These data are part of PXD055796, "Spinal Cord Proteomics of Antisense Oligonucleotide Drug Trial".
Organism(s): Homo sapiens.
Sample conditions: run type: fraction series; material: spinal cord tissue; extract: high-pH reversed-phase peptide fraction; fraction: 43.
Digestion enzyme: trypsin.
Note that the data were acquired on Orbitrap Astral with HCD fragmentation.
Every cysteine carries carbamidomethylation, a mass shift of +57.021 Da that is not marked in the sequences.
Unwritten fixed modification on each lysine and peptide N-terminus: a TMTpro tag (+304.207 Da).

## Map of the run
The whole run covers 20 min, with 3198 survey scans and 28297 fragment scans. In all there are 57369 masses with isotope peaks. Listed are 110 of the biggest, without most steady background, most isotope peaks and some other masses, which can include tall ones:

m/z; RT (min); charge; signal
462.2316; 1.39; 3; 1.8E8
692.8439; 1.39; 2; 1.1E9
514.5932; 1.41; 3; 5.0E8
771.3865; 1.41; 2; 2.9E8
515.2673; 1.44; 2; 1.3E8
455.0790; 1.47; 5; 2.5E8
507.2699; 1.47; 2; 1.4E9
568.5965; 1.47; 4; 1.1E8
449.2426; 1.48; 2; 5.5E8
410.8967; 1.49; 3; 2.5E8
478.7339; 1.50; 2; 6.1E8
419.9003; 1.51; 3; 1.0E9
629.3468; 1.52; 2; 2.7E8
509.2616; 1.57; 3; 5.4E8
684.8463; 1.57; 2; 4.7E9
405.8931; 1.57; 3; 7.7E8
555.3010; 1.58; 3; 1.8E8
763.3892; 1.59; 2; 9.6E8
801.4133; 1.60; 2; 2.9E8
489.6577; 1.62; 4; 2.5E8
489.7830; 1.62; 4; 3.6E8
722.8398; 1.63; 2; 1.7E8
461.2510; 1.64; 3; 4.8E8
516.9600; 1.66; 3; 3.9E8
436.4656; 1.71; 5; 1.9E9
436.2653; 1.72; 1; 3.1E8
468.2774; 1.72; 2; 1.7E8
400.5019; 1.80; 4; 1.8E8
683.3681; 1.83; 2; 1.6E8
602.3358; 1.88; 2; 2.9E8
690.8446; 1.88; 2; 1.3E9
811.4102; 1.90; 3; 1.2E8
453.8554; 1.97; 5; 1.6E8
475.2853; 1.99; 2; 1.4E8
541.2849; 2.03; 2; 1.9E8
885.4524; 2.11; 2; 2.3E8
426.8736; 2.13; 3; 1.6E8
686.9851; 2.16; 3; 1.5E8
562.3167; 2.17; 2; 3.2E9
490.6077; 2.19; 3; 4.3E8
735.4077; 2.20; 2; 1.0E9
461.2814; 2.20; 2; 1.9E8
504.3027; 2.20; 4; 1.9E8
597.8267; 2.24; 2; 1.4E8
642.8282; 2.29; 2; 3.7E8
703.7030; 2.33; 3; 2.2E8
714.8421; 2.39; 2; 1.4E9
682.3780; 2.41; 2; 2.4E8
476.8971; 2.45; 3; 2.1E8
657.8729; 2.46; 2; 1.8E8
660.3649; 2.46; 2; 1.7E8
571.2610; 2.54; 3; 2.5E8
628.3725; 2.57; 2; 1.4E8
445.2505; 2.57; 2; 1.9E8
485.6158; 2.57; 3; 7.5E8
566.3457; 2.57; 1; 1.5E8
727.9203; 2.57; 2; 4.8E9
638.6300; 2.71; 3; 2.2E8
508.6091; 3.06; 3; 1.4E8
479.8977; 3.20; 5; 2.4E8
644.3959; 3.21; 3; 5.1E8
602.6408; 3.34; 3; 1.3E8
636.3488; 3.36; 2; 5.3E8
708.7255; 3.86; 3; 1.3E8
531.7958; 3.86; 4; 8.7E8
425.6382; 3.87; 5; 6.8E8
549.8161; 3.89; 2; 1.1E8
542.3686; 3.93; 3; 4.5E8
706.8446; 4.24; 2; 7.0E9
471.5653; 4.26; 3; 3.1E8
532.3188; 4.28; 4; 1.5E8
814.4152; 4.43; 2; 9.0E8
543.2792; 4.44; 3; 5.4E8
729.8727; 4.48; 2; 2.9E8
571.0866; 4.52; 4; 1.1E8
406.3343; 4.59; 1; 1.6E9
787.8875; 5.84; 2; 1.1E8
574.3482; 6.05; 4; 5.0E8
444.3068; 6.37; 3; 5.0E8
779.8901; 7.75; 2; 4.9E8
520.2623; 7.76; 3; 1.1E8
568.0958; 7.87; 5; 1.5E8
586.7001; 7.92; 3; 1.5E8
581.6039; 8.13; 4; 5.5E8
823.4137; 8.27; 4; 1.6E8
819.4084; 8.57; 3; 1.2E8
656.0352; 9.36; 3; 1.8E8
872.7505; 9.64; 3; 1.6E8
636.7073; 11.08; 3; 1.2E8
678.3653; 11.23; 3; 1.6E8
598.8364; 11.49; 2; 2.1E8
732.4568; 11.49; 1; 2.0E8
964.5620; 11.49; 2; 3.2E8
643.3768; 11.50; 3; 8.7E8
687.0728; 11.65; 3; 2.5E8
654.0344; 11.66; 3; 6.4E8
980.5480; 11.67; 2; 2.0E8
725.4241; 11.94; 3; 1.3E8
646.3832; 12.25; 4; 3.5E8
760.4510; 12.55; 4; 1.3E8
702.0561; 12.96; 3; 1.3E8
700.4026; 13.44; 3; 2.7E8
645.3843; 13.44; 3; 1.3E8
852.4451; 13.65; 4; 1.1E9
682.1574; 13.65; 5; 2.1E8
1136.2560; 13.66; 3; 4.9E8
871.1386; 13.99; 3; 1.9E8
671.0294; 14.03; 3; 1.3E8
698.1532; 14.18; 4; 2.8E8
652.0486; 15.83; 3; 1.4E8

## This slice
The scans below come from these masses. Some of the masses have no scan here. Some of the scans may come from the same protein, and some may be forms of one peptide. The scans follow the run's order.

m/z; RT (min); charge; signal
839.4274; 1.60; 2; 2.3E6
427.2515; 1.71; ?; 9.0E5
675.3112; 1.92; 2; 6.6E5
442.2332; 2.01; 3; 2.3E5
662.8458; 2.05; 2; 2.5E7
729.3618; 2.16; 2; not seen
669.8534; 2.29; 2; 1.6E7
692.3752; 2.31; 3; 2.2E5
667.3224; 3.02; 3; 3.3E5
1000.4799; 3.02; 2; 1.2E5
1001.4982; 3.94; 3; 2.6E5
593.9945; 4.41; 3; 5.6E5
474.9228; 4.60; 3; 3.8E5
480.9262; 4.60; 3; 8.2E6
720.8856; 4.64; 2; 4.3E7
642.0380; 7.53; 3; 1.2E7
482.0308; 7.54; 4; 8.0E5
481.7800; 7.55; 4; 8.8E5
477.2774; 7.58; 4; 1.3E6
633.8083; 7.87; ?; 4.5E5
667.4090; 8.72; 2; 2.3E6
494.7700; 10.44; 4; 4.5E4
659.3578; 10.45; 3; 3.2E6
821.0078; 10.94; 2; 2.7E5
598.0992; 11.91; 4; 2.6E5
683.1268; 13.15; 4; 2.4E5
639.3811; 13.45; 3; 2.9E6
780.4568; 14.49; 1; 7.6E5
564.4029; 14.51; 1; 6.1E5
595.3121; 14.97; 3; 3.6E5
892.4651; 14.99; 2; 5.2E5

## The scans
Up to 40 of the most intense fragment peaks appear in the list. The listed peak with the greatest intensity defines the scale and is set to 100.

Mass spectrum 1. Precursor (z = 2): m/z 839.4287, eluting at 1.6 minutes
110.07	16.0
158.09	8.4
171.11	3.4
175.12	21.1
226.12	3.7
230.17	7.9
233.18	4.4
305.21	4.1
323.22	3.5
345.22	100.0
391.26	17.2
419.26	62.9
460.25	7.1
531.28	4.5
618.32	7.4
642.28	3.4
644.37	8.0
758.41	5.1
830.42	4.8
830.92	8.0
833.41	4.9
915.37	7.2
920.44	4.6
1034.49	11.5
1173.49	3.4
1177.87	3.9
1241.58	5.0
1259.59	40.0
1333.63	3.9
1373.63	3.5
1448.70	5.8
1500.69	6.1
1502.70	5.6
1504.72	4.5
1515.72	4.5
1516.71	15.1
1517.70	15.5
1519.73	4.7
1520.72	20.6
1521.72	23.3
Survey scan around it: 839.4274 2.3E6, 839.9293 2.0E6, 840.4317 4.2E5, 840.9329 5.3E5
Top hit: NPQNSSQSADGLR
Certainty: 99%
Other contenders: nothing close
From: Splicing factor U2AF 35 kDa subunit (U2AF1, Q01081)
Assignments: y1-NH3 at 158.09, int GL at 171.11, y1 at 175.12, int PQ at 226.12, tag ion at 305.21, y3 at 345.22, a1 at 391.26, b1 at 419.26, y4 at 460.25, y5 at 531.28, y6 at 618.32, int PQNSSQ at 642.28, b3 at 644.37, b4 at 758.41, precursor-H2O²⁺ at 830.42, precursor-NH3²⁺ at 830.92, y8 at 833.41, y9 at 920.44, y10 at 1034.49, y12-H2O at 1241.58, y12 at 1259.59, b10 at 1333.63, b11-NH3 at 1373.63

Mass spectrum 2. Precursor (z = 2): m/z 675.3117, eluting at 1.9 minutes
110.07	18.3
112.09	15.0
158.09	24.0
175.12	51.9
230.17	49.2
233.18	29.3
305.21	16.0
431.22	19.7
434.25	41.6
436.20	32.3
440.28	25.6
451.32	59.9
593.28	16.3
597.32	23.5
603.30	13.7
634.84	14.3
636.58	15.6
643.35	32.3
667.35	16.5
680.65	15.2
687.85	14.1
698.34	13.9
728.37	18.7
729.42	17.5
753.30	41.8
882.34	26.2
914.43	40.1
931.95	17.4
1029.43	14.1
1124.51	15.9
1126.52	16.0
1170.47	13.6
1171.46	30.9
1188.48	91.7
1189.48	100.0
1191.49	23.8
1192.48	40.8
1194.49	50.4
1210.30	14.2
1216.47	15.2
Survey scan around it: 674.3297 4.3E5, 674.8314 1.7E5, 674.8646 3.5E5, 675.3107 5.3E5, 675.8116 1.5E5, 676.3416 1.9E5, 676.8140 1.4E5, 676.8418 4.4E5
Top hit: YEMGECTR
Certainty: 98%
Other contenders: nothing close
From: Splicing factor U2AF 35 kDa subunit (U2AF1, Q01081) (or a close relative)
Assignments: R-NH3 immonium at 112.09, y1-NH3 at 158.09, y1 at 175.12, tag ion at 305.21, y3 at 436.20, a1 at 440.28, b2 at 597.32, b3 at 728.37, y6 at 753.30, y7 at 882.34, b5 at 914.43

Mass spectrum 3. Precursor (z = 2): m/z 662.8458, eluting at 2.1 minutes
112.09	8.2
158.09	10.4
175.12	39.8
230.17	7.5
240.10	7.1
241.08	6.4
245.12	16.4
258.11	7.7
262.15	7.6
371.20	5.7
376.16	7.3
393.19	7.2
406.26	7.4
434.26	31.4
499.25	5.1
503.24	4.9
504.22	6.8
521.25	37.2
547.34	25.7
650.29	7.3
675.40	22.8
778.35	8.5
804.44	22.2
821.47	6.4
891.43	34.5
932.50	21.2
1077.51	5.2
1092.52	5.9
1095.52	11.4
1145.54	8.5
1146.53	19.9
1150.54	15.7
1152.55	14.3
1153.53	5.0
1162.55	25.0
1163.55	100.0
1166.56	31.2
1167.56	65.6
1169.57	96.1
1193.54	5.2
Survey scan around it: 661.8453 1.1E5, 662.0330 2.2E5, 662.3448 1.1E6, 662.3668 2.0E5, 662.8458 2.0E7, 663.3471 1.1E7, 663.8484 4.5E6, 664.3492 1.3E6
Top hit: ELQEQMSR
Certainty: 99%
Other contenders: nothing close
From: eIF5-mimic protein 2 (BZW1, Q7L1Q6)
Assignments: R-NH3 immonium at 112.09, y1-NH3 at 158.09, y1 at 175.12, int QE-H2O at 240.10, y2-NH3 at 245.12, int QE at 258.11, y2 at 262.15, y3-NH3 at 376.16, y3 at 393.19, a1 at 406.26, b1 at 434.26, int LQEQ at 499.25, y4-H2O at 503.24, y4-NH3 at 504.22, y4 at 521.25, b2 at 547.34, y5 at 650.29, b3 at 675.40, y6 at 778.35, b4 at 804.44, y7 at 891.43, b5 at 932.50

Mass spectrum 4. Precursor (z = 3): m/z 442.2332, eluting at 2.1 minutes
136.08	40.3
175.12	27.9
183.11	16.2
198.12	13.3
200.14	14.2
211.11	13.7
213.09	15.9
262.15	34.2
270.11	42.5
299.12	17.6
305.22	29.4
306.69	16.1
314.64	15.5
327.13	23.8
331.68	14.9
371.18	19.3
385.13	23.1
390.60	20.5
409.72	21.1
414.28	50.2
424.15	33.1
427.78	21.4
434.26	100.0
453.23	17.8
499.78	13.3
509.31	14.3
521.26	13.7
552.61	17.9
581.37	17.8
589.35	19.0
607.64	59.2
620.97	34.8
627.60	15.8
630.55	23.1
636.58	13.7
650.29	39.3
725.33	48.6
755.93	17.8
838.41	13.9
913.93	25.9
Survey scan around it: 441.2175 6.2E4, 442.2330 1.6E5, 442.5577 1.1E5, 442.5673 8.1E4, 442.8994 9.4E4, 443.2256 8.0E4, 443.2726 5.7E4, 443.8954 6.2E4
The same neutral mass as scan 3, in a different charge state and at about the same time. Shared peaks include that scan's b1, y1, y2, y4 and y5.
Top hit: ELQEQMSR
Certainty: 98%
Other contenders: nothing close
From: eIF5-mimic protein 2 (BZW1, Q7L1Q6)
Assignments: y1 at 175.12, y2 at 262.15, tag ion at 305.22, b1 at 434.26, y4 at 521.26, y5 at 650.29

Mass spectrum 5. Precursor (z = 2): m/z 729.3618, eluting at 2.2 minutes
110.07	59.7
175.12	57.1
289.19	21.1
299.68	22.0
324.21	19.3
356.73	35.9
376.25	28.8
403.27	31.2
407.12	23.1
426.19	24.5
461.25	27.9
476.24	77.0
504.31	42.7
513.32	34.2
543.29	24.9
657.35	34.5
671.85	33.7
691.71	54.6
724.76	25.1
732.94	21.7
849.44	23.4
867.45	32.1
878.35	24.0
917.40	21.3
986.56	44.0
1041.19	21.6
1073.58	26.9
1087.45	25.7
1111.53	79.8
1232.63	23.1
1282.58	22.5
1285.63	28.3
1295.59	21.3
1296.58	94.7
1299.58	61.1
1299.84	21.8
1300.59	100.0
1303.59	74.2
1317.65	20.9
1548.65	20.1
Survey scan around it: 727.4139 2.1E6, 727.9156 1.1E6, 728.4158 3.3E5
Top hit: unknown

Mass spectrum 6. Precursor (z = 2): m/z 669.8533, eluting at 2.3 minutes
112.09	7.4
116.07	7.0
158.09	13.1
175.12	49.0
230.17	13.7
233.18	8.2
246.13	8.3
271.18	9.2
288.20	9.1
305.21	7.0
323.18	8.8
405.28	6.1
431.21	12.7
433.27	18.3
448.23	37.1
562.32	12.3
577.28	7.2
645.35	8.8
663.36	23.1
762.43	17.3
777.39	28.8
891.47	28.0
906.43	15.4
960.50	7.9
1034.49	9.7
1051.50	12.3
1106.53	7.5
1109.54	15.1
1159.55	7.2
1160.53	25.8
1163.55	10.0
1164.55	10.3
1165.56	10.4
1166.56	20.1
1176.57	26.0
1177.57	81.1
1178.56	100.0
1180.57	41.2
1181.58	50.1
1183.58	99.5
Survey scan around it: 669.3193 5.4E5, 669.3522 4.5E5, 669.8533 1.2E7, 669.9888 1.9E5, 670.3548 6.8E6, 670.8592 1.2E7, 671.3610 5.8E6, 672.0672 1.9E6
Top hit: QETVECLR
Certainty: 99%
Other contenders: nothing close
From: Calcium/calmodulin-dependent protein kinase type II subunit gamma (CAMK2G, Q13555)
Assignments: R-NH3 immonium at 112.09, y1-NH3 at 158.09, y1 at 175.12, y2-NH3 at 271.18, y2 at 288.20, tag ion at 305.21, a1 at 405.28, y3-NH3 at 431.21, b1 at 433.27, y3 at 448.23, b2 at 562.32, y4 at 577.28, b3-H2O at 645.35, b3 at 663.36, b4 at 762.43, y6 at 777.39, b5 at 891.47, y7 at 906.43, b6 at 1051.50

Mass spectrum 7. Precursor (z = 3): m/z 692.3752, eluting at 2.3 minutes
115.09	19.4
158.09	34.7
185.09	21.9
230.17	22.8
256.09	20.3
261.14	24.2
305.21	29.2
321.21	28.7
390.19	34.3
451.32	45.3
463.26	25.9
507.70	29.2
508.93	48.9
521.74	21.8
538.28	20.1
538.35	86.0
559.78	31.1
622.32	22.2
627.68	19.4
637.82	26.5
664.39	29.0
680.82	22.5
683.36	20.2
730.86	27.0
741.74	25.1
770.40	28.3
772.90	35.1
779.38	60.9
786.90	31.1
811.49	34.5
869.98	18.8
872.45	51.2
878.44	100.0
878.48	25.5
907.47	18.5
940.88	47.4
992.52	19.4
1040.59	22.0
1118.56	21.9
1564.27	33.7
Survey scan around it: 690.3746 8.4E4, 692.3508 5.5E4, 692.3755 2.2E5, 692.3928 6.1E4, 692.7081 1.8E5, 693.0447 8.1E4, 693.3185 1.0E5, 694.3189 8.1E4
Top hit: EEESVRTQ(+0.98)SSVSK
Certainty: 80%
Other contenders: EEESVRTQSSVSK isolated at M+1 (prob. 5%)
The extra dalton could be deamidation or an isotope peak.
From: Synaptopodin-2 (SYNPO2, Q9UMS6)
Assignments for the first candidate: tag ion at 305.21, y1 at 451.32, y2 at 538.35, b7-NH3²⁺ at 559.78, b4 at 779.38, y5 at 811.49, b5 at 878.44, b7-NH3 at 1118.56

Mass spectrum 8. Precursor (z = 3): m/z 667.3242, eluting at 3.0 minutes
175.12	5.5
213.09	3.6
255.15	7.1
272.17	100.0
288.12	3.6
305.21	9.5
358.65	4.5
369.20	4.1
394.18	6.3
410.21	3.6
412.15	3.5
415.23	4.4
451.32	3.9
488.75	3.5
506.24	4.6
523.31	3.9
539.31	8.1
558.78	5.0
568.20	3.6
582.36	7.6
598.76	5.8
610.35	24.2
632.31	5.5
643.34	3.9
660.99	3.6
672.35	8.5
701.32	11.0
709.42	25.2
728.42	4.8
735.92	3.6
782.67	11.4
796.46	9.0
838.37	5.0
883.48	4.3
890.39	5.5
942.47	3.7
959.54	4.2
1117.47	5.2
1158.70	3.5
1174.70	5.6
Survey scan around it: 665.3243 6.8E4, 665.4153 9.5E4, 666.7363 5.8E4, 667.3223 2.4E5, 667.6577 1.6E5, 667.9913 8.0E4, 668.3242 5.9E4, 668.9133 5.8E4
Top hit: SFAVSSEGTEQGEDPR
Certainty: 99%
Other contenders: nothing close
From: Synaptopodin-2 (SYNPO2, Q9UMS6)
Assignments: y1 at 175.12, int DP at 213.09, y2-NH3 at 255.15, y2 at 272.17, int EGT at 288.12, tag ion at 305.21, b2 at 539.31, a3 at 582.36, b3 at 610.35, y6 at 701.32, b4 at 709.42, b5 at 796.46, b6 at 883.48, y10 at 1117.47

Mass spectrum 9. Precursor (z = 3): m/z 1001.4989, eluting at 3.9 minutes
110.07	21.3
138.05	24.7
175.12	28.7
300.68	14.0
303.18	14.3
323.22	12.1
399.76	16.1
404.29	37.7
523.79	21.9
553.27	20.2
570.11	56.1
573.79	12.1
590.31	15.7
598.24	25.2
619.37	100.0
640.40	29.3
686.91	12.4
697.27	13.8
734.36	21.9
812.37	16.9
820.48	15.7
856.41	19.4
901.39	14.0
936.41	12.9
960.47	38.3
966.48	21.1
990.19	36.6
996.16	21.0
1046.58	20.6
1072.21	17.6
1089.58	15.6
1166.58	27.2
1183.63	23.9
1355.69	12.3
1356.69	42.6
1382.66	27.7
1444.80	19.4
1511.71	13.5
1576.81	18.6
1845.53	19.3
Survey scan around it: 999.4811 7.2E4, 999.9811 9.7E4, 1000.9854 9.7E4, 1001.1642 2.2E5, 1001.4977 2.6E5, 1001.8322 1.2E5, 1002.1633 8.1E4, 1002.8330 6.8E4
Top hit: VGGTPSREQDAAQ(+0.98)TDGLRTTTSYQR isolated at M+2
Certainty: 35%
Other contenders: VGGTPSREQ(+0.98)DAAQTDGLRTTTSYQR isolated at M+2 (prob. 30%); VGGTPSREQDAAQTDGLRTTTSYQR isolated at M+3 (prob. 15%)
The extra dalton could be deamidation or an isotope peak.
From: Synaptopodin-2 (SYNPO2, Q9UMS6)
Assignments for the first candidate: y1 at 175.12, y2 at 303.18, y4 at 553.27, b4 at 619.37, y7 at 856.41

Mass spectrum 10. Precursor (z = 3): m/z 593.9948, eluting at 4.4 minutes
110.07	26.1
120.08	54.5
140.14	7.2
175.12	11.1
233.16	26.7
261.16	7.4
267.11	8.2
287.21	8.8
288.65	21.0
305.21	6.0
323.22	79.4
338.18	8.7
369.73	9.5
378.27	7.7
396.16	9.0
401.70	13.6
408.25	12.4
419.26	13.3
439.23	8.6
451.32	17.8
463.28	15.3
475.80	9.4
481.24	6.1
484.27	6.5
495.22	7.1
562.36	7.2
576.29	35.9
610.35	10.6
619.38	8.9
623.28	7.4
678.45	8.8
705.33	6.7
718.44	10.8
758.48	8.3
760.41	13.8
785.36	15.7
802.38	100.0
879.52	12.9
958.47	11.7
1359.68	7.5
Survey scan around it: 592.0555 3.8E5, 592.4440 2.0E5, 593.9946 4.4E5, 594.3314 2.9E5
Top hit: LFGTVGVPEHTYR
Certainty: 99%
Other contenders: nothing close
From: Thy-1 membrane glycoprotein (THY1, P04216)
Assignments: H immonium at 110.07, F immonium at 120.08, y1 at 175.12, int EH at 267.11, y4²⁺ at 288.65, tag ion at 305.21, y2 at 338.18, y6²⁺ at 401.70, y3 at 439.23, y4 at 576.29, y5 at 705.33, y6-NH3 at 785.36, y6 at 802.38, b6 at 879.52, y8 at 958.47

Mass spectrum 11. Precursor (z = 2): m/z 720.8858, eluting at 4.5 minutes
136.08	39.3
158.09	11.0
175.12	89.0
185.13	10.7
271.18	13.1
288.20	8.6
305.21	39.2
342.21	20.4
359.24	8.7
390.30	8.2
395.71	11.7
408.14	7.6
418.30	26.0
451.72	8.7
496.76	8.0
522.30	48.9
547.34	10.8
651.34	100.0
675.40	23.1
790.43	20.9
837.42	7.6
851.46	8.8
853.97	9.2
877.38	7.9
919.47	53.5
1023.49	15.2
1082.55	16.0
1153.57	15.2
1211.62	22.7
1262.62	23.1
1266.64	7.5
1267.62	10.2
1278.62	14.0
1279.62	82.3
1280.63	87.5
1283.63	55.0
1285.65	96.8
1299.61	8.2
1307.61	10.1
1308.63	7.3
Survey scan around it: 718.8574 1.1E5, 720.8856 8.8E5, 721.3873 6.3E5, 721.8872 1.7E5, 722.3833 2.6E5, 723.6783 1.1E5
Top hit: LEQDEYALR
Certainty: 99%
Other contenders: nothing close
From: Trifunctional enzyme subunit beta, mitochondrial (HADHB, P55084)
Assignments: Y immonium at 136.08, y1-NH3 at 158.09, y1 at 175.12, int AL at 185.13, y2-NH3 at 271.18, y2 at 288.20, tag ion at 305.21, y3-NH3 at 342.21, y3 at 359.24, a1 at 390.30, int DEY at 408.14, b1 at 418.30, y4 at 522.30, b2 at 547.34, y5 at 651.34, b3 at 675.40, b4 at 790.43, b5 at 919.47, b7 at 1153.57, b8 at 1266.64

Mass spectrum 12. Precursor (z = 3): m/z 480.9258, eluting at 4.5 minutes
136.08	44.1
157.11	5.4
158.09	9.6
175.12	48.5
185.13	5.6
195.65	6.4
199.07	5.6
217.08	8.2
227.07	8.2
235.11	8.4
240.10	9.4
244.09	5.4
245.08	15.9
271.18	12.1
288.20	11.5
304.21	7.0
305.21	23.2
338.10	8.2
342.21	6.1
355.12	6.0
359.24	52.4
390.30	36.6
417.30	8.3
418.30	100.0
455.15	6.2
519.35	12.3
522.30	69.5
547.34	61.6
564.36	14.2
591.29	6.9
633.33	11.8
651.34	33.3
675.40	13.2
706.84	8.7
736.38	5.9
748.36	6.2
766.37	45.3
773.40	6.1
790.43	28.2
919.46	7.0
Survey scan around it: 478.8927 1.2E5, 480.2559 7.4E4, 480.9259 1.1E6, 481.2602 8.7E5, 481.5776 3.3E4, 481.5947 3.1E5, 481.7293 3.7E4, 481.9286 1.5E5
Same neutral mass as scan 11, in a different charge state and at about the same time. Shared peaks include scan 11's b3, b4, b5, y1, y2, y3, y4 and y5.
Top hit: LEQDEYALR
Certainty: 99%
Other contenders: nothing close
From: Trifunctional enzyme subunit beta, mitochondrial (HADHB, P55084)
Assignments: Y immonium at 136.08, y1-H2O at 157.11, y1-NH3 at 158.09, y1 at 175.12, int AL at 185.13, int DE-CO at 217.08, int DE-H2O at 227.07, int YA at 235.11, int QD at 244.09, int DE at 245.08, y2-NH3 at 271.18, y2 at 288.20, tag ion at 305.21, y3-NH3 at 342.21, y3 at 359.24, a1 at 390.30, b1 at 418.30, a2 at 519.35, y4 at 522.30, b2 at 547.34, y5-H2O at 633.33, y5 at 651.34, b3 at 675.40, y6-H2O at 748.36, y6 at 766.37, b4-NH3 at 773.40, b4 at 790.43, b5 at 919.46

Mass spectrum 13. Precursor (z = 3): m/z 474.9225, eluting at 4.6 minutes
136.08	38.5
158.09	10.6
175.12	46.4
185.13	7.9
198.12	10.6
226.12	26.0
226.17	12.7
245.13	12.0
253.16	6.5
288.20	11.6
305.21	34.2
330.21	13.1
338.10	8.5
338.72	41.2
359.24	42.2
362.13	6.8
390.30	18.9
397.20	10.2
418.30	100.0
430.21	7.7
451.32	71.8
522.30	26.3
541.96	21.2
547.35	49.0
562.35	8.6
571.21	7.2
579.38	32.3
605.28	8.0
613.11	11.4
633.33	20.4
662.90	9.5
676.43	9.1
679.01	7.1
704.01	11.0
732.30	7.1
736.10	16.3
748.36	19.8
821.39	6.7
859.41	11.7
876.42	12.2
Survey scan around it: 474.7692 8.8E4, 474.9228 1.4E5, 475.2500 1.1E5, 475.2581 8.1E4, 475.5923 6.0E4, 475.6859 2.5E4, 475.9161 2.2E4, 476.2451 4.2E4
Relative to scan 12, this peptide measures about 18.01 Da lighter. Recurring here: scan 12's b1, y1, y2, y3 and y4. Moved by the same mass: that scan's y5 to 633.33, y6 to 748.36.
Top hit: LEQDE(-18.01)YALR
Certainty: 65%
Other contenders: LEQD(-18.01)EYALR (prob. 20%)
The doubt is over which residue is modified.
From: Trifunctional enzyme subunit beta, mitochondrial (HADHB, P55084)
Assignments for the first candidate: Y immonium at 136.08, y1-NH3 at 158.09, y1 at 175.12, int AL at 185.13, y2 at 288.20, tag ion at 305.21, y3 at 359.24, a1 at 390.30, b1 at 418.30, y4 at 522.30, y5 at 633.33, y6 at 748.36, y7 at 876.42

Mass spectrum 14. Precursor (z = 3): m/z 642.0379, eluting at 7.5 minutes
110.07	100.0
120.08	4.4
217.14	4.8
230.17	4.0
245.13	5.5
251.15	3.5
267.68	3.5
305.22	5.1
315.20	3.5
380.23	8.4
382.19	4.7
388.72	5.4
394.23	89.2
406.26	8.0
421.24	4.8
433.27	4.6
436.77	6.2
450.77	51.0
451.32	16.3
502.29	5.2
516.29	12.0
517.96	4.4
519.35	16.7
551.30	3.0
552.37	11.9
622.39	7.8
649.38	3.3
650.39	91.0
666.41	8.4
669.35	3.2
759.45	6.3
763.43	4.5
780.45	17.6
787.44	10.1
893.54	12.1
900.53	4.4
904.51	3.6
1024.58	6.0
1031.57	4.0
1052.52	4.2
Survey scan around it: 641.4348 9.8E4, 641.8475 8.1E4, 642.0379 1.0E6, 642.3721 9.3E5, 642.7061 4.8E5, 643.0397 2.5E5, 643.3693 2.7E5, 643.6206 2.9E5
Top hit: TIMHLMINNTK
Certainty: 99%
Other contenders: nothing close
From: Dynamin-2 (DNM2, P50570) (or a close relative)
Assignments: H immonium at 110.07, int IM-CO at 217.14, int IM at 245.13, int HL at 251.15, y2-H2O²⁺ at 267.68, int IMH at 382.19, b4²⁺ at 394.23, b1 at 406.26, b5²⁺ at 450.77, y1 at 451.32, b6²⁺ at 516.29, b2 at 519.35, y2 at 552.37, a3 at 622.39, y3-NH3 at 649.38, b3 at 650.39, y3 at 666.41, a4 at 759.45, y4-NH3 at 763.43, y4 at 780.45, b4 at 787.44, y5 at 893.54, b5 at 900.53, y6 at 1024.58, b6 at 1031.57

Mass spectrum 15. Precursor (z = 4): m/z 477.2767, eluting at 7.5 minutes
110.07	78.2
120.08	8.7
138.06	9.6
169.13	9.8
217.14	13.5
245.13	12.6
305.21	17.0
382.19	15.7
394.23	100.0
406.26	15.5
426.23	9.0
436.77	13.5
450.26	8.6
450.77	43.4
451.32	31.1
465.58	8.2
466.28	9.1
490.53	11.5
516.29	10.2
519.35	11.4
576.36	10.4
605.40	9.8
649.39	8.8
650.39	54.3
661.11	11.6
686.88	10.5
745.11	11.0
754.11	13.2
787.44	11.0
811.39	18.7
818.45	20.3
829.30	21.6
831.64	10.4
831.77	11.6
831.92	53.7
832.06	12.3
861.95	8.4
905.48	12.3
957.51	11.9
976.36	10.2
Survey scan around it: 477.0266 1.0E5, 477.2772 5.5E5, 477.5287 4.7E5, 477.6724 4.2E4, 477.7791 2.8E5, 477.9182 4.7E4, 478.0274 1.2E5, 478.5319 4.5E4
Relative to scan 14, this peptide measures about 18.01 Da lighter. The peaks in common include scan 14's b1, b2, b3, b4, b4²⁺, b5²⁺, b6²⁺ and y1.
Top hit: TIMHLMINNT(-18.01)K
Certainty: 85%
Other contenders: nothing close
From: Dynamin-2 (DNM2, P50570) (or a close relative)
Assignments: H immonium at 110.07, int IM-CO at 217.14, int IM at 245.13, tag ion at 305.21, int IMH at 382.19, b4²⁺ at 394.23, b1 at 406.26, b5²⁺ at 450.77, y1 at 451.32, b6²⁺ at 516.29, b2 at 519.35, b3 at 650.39, b9²⁺ at 686.88, b4 at 787.44

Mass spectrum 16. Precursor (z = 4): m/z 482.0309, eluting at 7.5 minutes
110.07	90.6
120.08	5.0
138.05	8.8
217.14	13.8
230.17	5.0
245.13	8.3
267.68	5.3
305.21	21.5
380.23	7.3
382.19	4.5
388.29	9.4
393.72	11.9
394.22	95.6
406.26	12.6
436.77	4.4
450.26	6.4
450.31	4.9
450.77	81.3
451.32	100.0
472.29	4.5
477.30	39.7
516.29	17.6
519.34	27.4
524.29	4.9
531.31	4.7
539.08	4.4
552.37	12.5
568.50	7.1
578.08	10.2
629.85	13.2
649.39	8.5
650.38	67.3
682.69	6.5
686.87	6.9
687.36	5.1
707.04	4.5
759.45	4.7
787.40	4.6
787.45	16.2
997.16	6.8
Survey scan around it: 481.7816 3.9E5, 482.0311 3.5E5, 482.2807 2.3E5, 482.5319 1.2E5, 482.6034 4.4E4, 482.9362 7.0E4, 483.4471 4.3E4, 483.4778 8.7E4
Top hit: TIMHLMINNTK isolated at M+1
Certainty: 99%
Other contenders: nothing close
From: Dynamin-2 (DNM2, P50570) (or a close relative)
Assignments: H immonium at 110.07, int IM-CO at 217.14, int IM at 245.13, y2-H2O²⁺ at 267.68, tag ion at 305.21, int IMH at 382.19, b4²⁺ at 394.22, b1 at 406.26, b5²⁺ at 450.77, y1 at 451.32, b6²⁺ at 516.29, b2 at 519.34, y2 at 552.37, b8²⁺ at 629.85, y3-NH3 at 649.39, b3 at 650.38, b9²⁺ at 686.87, a4 at 759.45, b4 at 787.45

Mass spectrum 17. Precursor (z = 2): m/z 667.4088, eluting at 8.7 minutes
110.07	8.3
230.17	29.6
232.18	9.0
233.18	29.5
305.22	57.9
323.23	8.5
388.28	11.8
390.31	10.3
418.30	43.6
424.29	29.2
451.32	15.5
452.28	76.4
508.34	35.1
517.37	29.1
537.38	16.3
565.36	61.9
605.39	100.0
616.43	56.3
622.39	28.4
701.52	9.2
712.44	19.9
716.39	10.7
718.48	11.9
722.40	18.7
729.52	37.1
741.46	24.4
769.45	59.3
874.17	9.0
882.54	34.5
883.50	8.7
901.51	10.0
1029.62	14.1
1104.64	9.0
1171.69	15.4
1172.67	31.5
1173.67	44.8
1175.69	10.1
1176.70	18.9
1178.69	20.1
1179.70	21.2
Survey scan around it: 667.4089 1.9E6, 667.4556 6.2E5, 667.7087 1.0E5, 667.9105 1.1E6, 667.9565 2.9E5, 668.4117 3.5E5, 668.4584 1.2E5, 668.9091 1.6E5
Top hit: FIGFGGK
Certainty: 99%
Other contenders: nothing close
From: Ribokinase (RBKS, Q9H477)
Assignments: tag ion at 305.22, a1 at 424.29, y1 at 451.32, b1 at 452.28, y2 at 508.34, a2 at 537.38, b2 at 565.36, b3 at 622.39, y4 at 712.44, a4 at 741.46, b4 at 769.45, y6 at 882.54, b6 at 883.50

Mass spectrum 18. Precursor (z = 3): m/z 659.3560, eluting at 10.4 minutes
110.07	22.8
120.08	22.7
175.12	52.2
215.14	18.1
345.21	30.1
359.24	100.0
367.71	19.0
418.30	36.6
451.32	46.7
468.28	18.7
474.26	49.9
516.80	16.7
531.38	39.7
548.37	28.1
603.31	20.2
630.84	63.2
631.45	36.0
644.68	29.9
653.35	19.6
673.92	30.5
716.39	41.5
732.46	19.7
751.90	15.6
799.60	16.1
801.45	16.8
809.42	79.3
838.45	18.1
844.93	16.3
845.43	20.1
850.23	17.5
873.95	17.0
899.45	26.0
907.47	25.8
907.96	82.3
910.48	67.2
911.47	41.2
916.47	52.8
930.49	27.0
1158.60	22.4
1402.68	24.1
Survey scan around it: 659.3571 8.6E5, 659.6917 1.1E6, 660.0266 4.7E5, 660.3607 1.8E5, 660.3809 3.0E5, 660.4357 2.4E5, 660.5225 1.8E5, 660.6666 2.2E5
Top hit: LRDEELAELEDALR
Certainty: 99%
Other contenders: nothing close
From: Tumor necrosis factor receptor type 1-associated DEATH domain protein (TRADD, Q15628)
Assignments: y1 at 175.12, b3²⁺ at 345.21, y3 at 359.24, b1 at 418.30, y4 at 474.26, y5 at 603.31, b8²⁺ at 630.84, precursor-H2O³⁺ at 653.35, y6 at 716.39, b10²⁺ at 751.90, b4-NH3 at 801.45, b11²⁺ at 809.42, b12²⁺ at 844.93, y7 at 845.43, y8-NH3 at 899.45, y8 at 916.47, b5-NH3 at 930.49, y10 at 1158.60, y12 at 1402.68

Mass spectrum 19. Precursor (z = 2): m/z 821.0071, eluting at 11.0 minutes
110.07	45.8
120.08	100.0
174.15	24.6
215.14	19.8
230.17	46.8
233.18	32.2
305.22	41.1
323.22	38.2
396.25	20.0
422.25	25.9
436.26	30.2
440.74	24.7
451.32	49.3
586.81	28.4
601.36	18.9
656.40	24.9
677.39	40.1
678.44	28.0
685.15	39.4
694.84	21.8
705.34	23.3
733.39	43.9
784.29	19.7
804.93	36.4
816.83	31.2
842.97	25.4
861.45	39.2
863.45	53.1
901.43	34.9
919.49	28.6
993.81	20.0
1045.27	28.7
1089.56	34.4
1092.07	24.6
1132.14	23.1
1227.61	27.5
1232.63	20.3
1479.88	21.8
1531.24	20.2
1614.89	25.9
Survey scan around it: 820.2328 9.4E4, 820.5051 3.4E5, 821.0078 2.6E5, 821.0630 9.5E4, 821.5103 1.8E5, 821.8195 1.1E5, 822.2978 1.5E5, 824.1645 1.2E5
Top hit: MGLALTALNK isolated at M+1
Certainty: 50%
Other contenders: nothing close
From: Small glutamine-rich tetratricopeptide repeat-containing protein beta (SGTB, Q96EQ0), if the peptide is right
Assignments: tag ion at 305.22, b1 at 436.26, y1 at 451.32, b4 at 677.39, y3 at 678.44

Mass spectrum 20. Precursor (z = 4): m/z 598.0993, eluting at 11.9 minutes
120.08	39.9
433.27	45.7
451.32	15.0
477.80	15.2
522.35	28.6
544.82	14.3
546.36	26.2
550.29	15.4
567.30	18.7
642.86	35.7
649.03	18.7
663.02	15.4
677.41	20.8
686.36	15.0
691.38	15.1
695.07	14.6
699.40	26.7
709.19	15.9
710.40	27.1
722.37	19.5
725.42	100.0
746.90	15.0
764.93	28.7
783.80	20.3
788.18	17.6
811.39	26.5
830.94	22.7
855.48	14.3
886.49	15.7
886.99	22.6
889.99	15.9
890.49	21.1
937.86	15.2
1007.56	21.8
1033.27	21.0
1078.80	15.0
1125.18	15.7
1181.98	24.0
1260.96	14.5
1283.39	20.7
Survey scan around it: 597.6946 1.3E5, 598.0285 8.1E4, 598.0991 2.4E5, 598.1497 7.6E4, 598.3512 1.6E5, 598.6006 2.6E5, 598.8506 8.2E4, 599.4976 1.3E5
Top hit: GAILTTMLVSRN(+0.98)FSAAK
Certainty: 90%
Other contenders: nothing close
From: Calcium/calmodulin-dependent protein kinase type II subunit gamma (CAMK2G, Q13555)
Assignments: F immonium at 120.08, b2 at 433.27, y1 at 451.32, y2 at 522.35, b3 at 546.36, y9²⁺ at 642.86, y10²⁺ at 699.40, y11²⁺ at 764.93, b13²⁺ at 855.48, b14-H2O²⁺ at 889.99, b14-NH3²⁺ at 890.49

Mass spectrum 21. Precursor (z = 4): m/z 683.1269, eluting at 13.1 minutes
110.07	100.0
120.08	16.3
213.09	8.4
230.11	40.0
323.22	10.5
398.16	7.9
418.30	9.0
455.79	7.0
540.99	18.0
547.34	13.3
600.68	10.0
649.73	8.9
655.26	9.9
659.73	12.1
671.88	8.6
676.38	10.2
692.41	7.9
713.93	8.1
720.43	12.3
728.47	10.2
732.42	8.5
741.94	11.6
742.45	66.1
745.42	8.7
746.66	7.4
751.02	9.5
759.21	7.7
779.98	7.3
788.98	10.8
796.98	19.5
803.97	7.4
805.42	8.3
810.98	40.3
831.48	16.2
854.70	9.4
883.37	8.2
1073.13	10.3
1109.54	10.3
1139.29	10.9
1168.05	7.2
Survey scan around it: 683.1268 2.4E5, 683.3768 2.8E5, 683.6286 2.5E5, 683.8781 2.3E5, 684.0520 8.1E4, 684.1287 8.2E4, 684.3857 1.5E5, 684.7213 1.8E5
Top hit: IEILWRPLTGHLLEVCQHPN
Certainty: 90%
Other contenders: nothing close
From: Protein MON2 homolog (MON2, Q7Z3U7)
Assignments: H immonium at 110.07, y2-NH3 at 213.09, y2 at 230.11, b1 at 418.30, b11³⁺ at 540.99, b2 at 547.34, y5 at 655.26, b15³⁺ at 692.41, b9²⁺ at 713.93, b10²⁺ at 742.45, b11²⁺ at 810.98, y7 at 883.37, y9 at 1109.54

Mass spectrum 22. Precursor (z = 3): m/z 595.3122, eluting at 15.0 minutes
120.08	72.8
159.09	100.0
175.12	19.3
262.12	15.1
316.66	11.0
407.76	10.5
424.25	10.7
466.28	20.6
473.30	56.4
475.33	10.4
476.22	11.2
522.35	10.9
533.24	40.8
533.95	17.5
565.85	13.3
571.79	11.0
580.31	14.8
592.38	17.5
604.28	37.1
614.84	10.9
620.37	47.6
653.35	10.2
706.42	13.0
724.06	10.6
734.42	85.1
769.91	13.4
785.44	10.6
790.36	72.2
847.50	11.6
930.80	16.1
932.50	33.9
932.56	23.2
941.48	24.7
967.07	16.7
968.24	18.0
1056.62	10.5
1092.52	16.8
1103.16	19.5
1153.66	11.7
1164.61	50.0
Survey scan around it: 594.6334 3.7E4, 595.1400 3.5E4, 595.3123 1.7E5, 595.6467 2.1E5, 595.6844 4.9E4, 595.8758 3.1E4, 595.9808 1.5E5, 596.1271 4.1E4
Top hit: PAFNLFWAGWDR
Certainty: 99%
Other contenders: nothing close
From: Protease 1 (P15636, Achromobacter lyticus), a common contaminant
Assignments: F immonium at 120.08, W immonium at 159.09, y1 at 175.12, int FN at 262.12, b2 at 473.30, y3 at 476.22, y4 at 533.24, a3 at 592.38, y5 at 604.28, b3 at 620.37, a4 at 706.42, b4 at 734.42, y6 at 790.36, b5 at 847.50

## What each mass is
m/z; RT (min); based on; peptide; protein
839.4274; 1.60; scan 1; NPQNSSQSADGLR; U2AF1
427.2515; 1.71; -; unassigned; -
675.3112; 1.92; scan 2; YEMGECTR; U2AF1 (or a close relative)
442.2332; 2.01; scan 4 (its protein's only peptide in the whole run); ELQEQMSR; BZW1 (rests on one peptide)
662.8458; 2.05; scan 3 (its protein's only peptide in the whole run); ELQEQMSR; BZW1 (rests on one peptide)
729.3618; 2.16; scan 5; unassigned; -
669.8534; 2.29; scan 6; QETVECLR; CAMK2G
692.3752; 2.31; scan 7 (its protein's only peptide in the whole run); EEESVRTQ(+0.98)SSVSK (uncertain); SYNPO2 (rests on one peptide)
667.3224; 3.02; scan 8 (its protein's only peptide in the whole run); SFAVSSEGTEQGEDPR; SYNPO2 (rests on one peptide)
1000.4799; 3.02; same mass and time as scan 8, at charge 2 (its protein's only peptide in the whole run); SFAVSSEGTEQGEDPR; SYNPO2 (rests on one peptide)
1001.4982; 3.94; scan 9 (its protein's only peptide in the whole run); VGGTPSREQDAAQ(+0.98)TDGLRTTTSYQR isolated at M+2 (uncertain); SYNPO2 (rests on one peptide)
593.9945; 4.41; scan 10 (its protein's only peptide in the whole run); LFGTVGVPEHTYR; THY1 (rests on one peptide)
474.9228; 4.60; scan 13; LEQDE(-18.01)YALR (site uncertain); HADHB
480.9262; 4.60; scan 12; LEQDEYALR; HADHB
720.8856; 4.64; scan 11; LEQDEYALR; HADHB
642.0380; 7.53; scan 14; TIMHLMINNTK; DNM2 (or a close relative)
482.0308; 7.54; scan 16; TIMHLMINNTK isolated at M+1; DNM2 (or a close relative)
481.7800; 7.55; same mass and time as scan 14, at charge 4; TIMHLMINNTK; DNM2 (or a close relative)
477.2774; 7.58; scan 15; TIMHLMINNT(-18.01)K; DNM2 (or a close relative)
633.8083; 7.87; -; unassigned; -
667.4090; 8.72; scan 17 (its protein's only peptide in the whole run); FIGFGGK; RBKS (rests on one peptide)
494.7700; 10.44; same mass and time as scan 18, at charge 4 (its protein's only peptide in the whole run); LRDEELAELEDALR; TRADD (rests on one peptide)
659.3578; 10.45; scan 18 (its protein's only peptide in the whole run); LRDEELAELEDALR; TRADD (rests on one peptide)
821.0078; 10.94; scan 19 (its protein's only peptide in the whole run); MGLALTALNK isolated at M+1 (only a guess); SGTB, if the peptide is right (rests on one peptide)
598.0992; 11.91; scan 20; GAILTTMLVSRN(+0.98)FSAAK; CAMK2G
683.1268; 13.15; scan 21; IEILWRPLTGHLLEVCQHPN; MON2
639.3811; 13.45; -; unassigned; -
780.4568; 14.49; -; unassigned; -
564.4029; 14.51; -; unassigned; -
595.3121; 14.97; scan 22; PAFNLFWAGWDR; Protease 1 (P15636) of Achromobacter lyticus, a contaminant
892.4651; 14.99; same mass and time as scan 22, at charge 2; PAFNLFWAGWDR; Protease 1 (P15636) of Achromobacter lyticus, a contaminant

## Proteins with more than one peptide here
- Scans 1 and 2: 2 peptides of Splicing factor U2AF 35 kDa subunit (U2AF1, Q01081). These scans cover residues 54-66 and 158-165 of its 240 residues. 1 of the peptides could also come from a close relative.
- Scans 6 and 20: 2 peptides of Calcium/calmodulin-dependent protein kinase type II subunit gamma (CAMK2G, Q13555). These scans cover residues 285-292 and 302-318 of its 558 residues.
- Scans 7, 8 and 9: 3 peptides of Synaptopodin-2 (SYNPO2, Q9UMS6). These scans cover residues 325-340, 514-538 and 540-552 of its 1093 residues.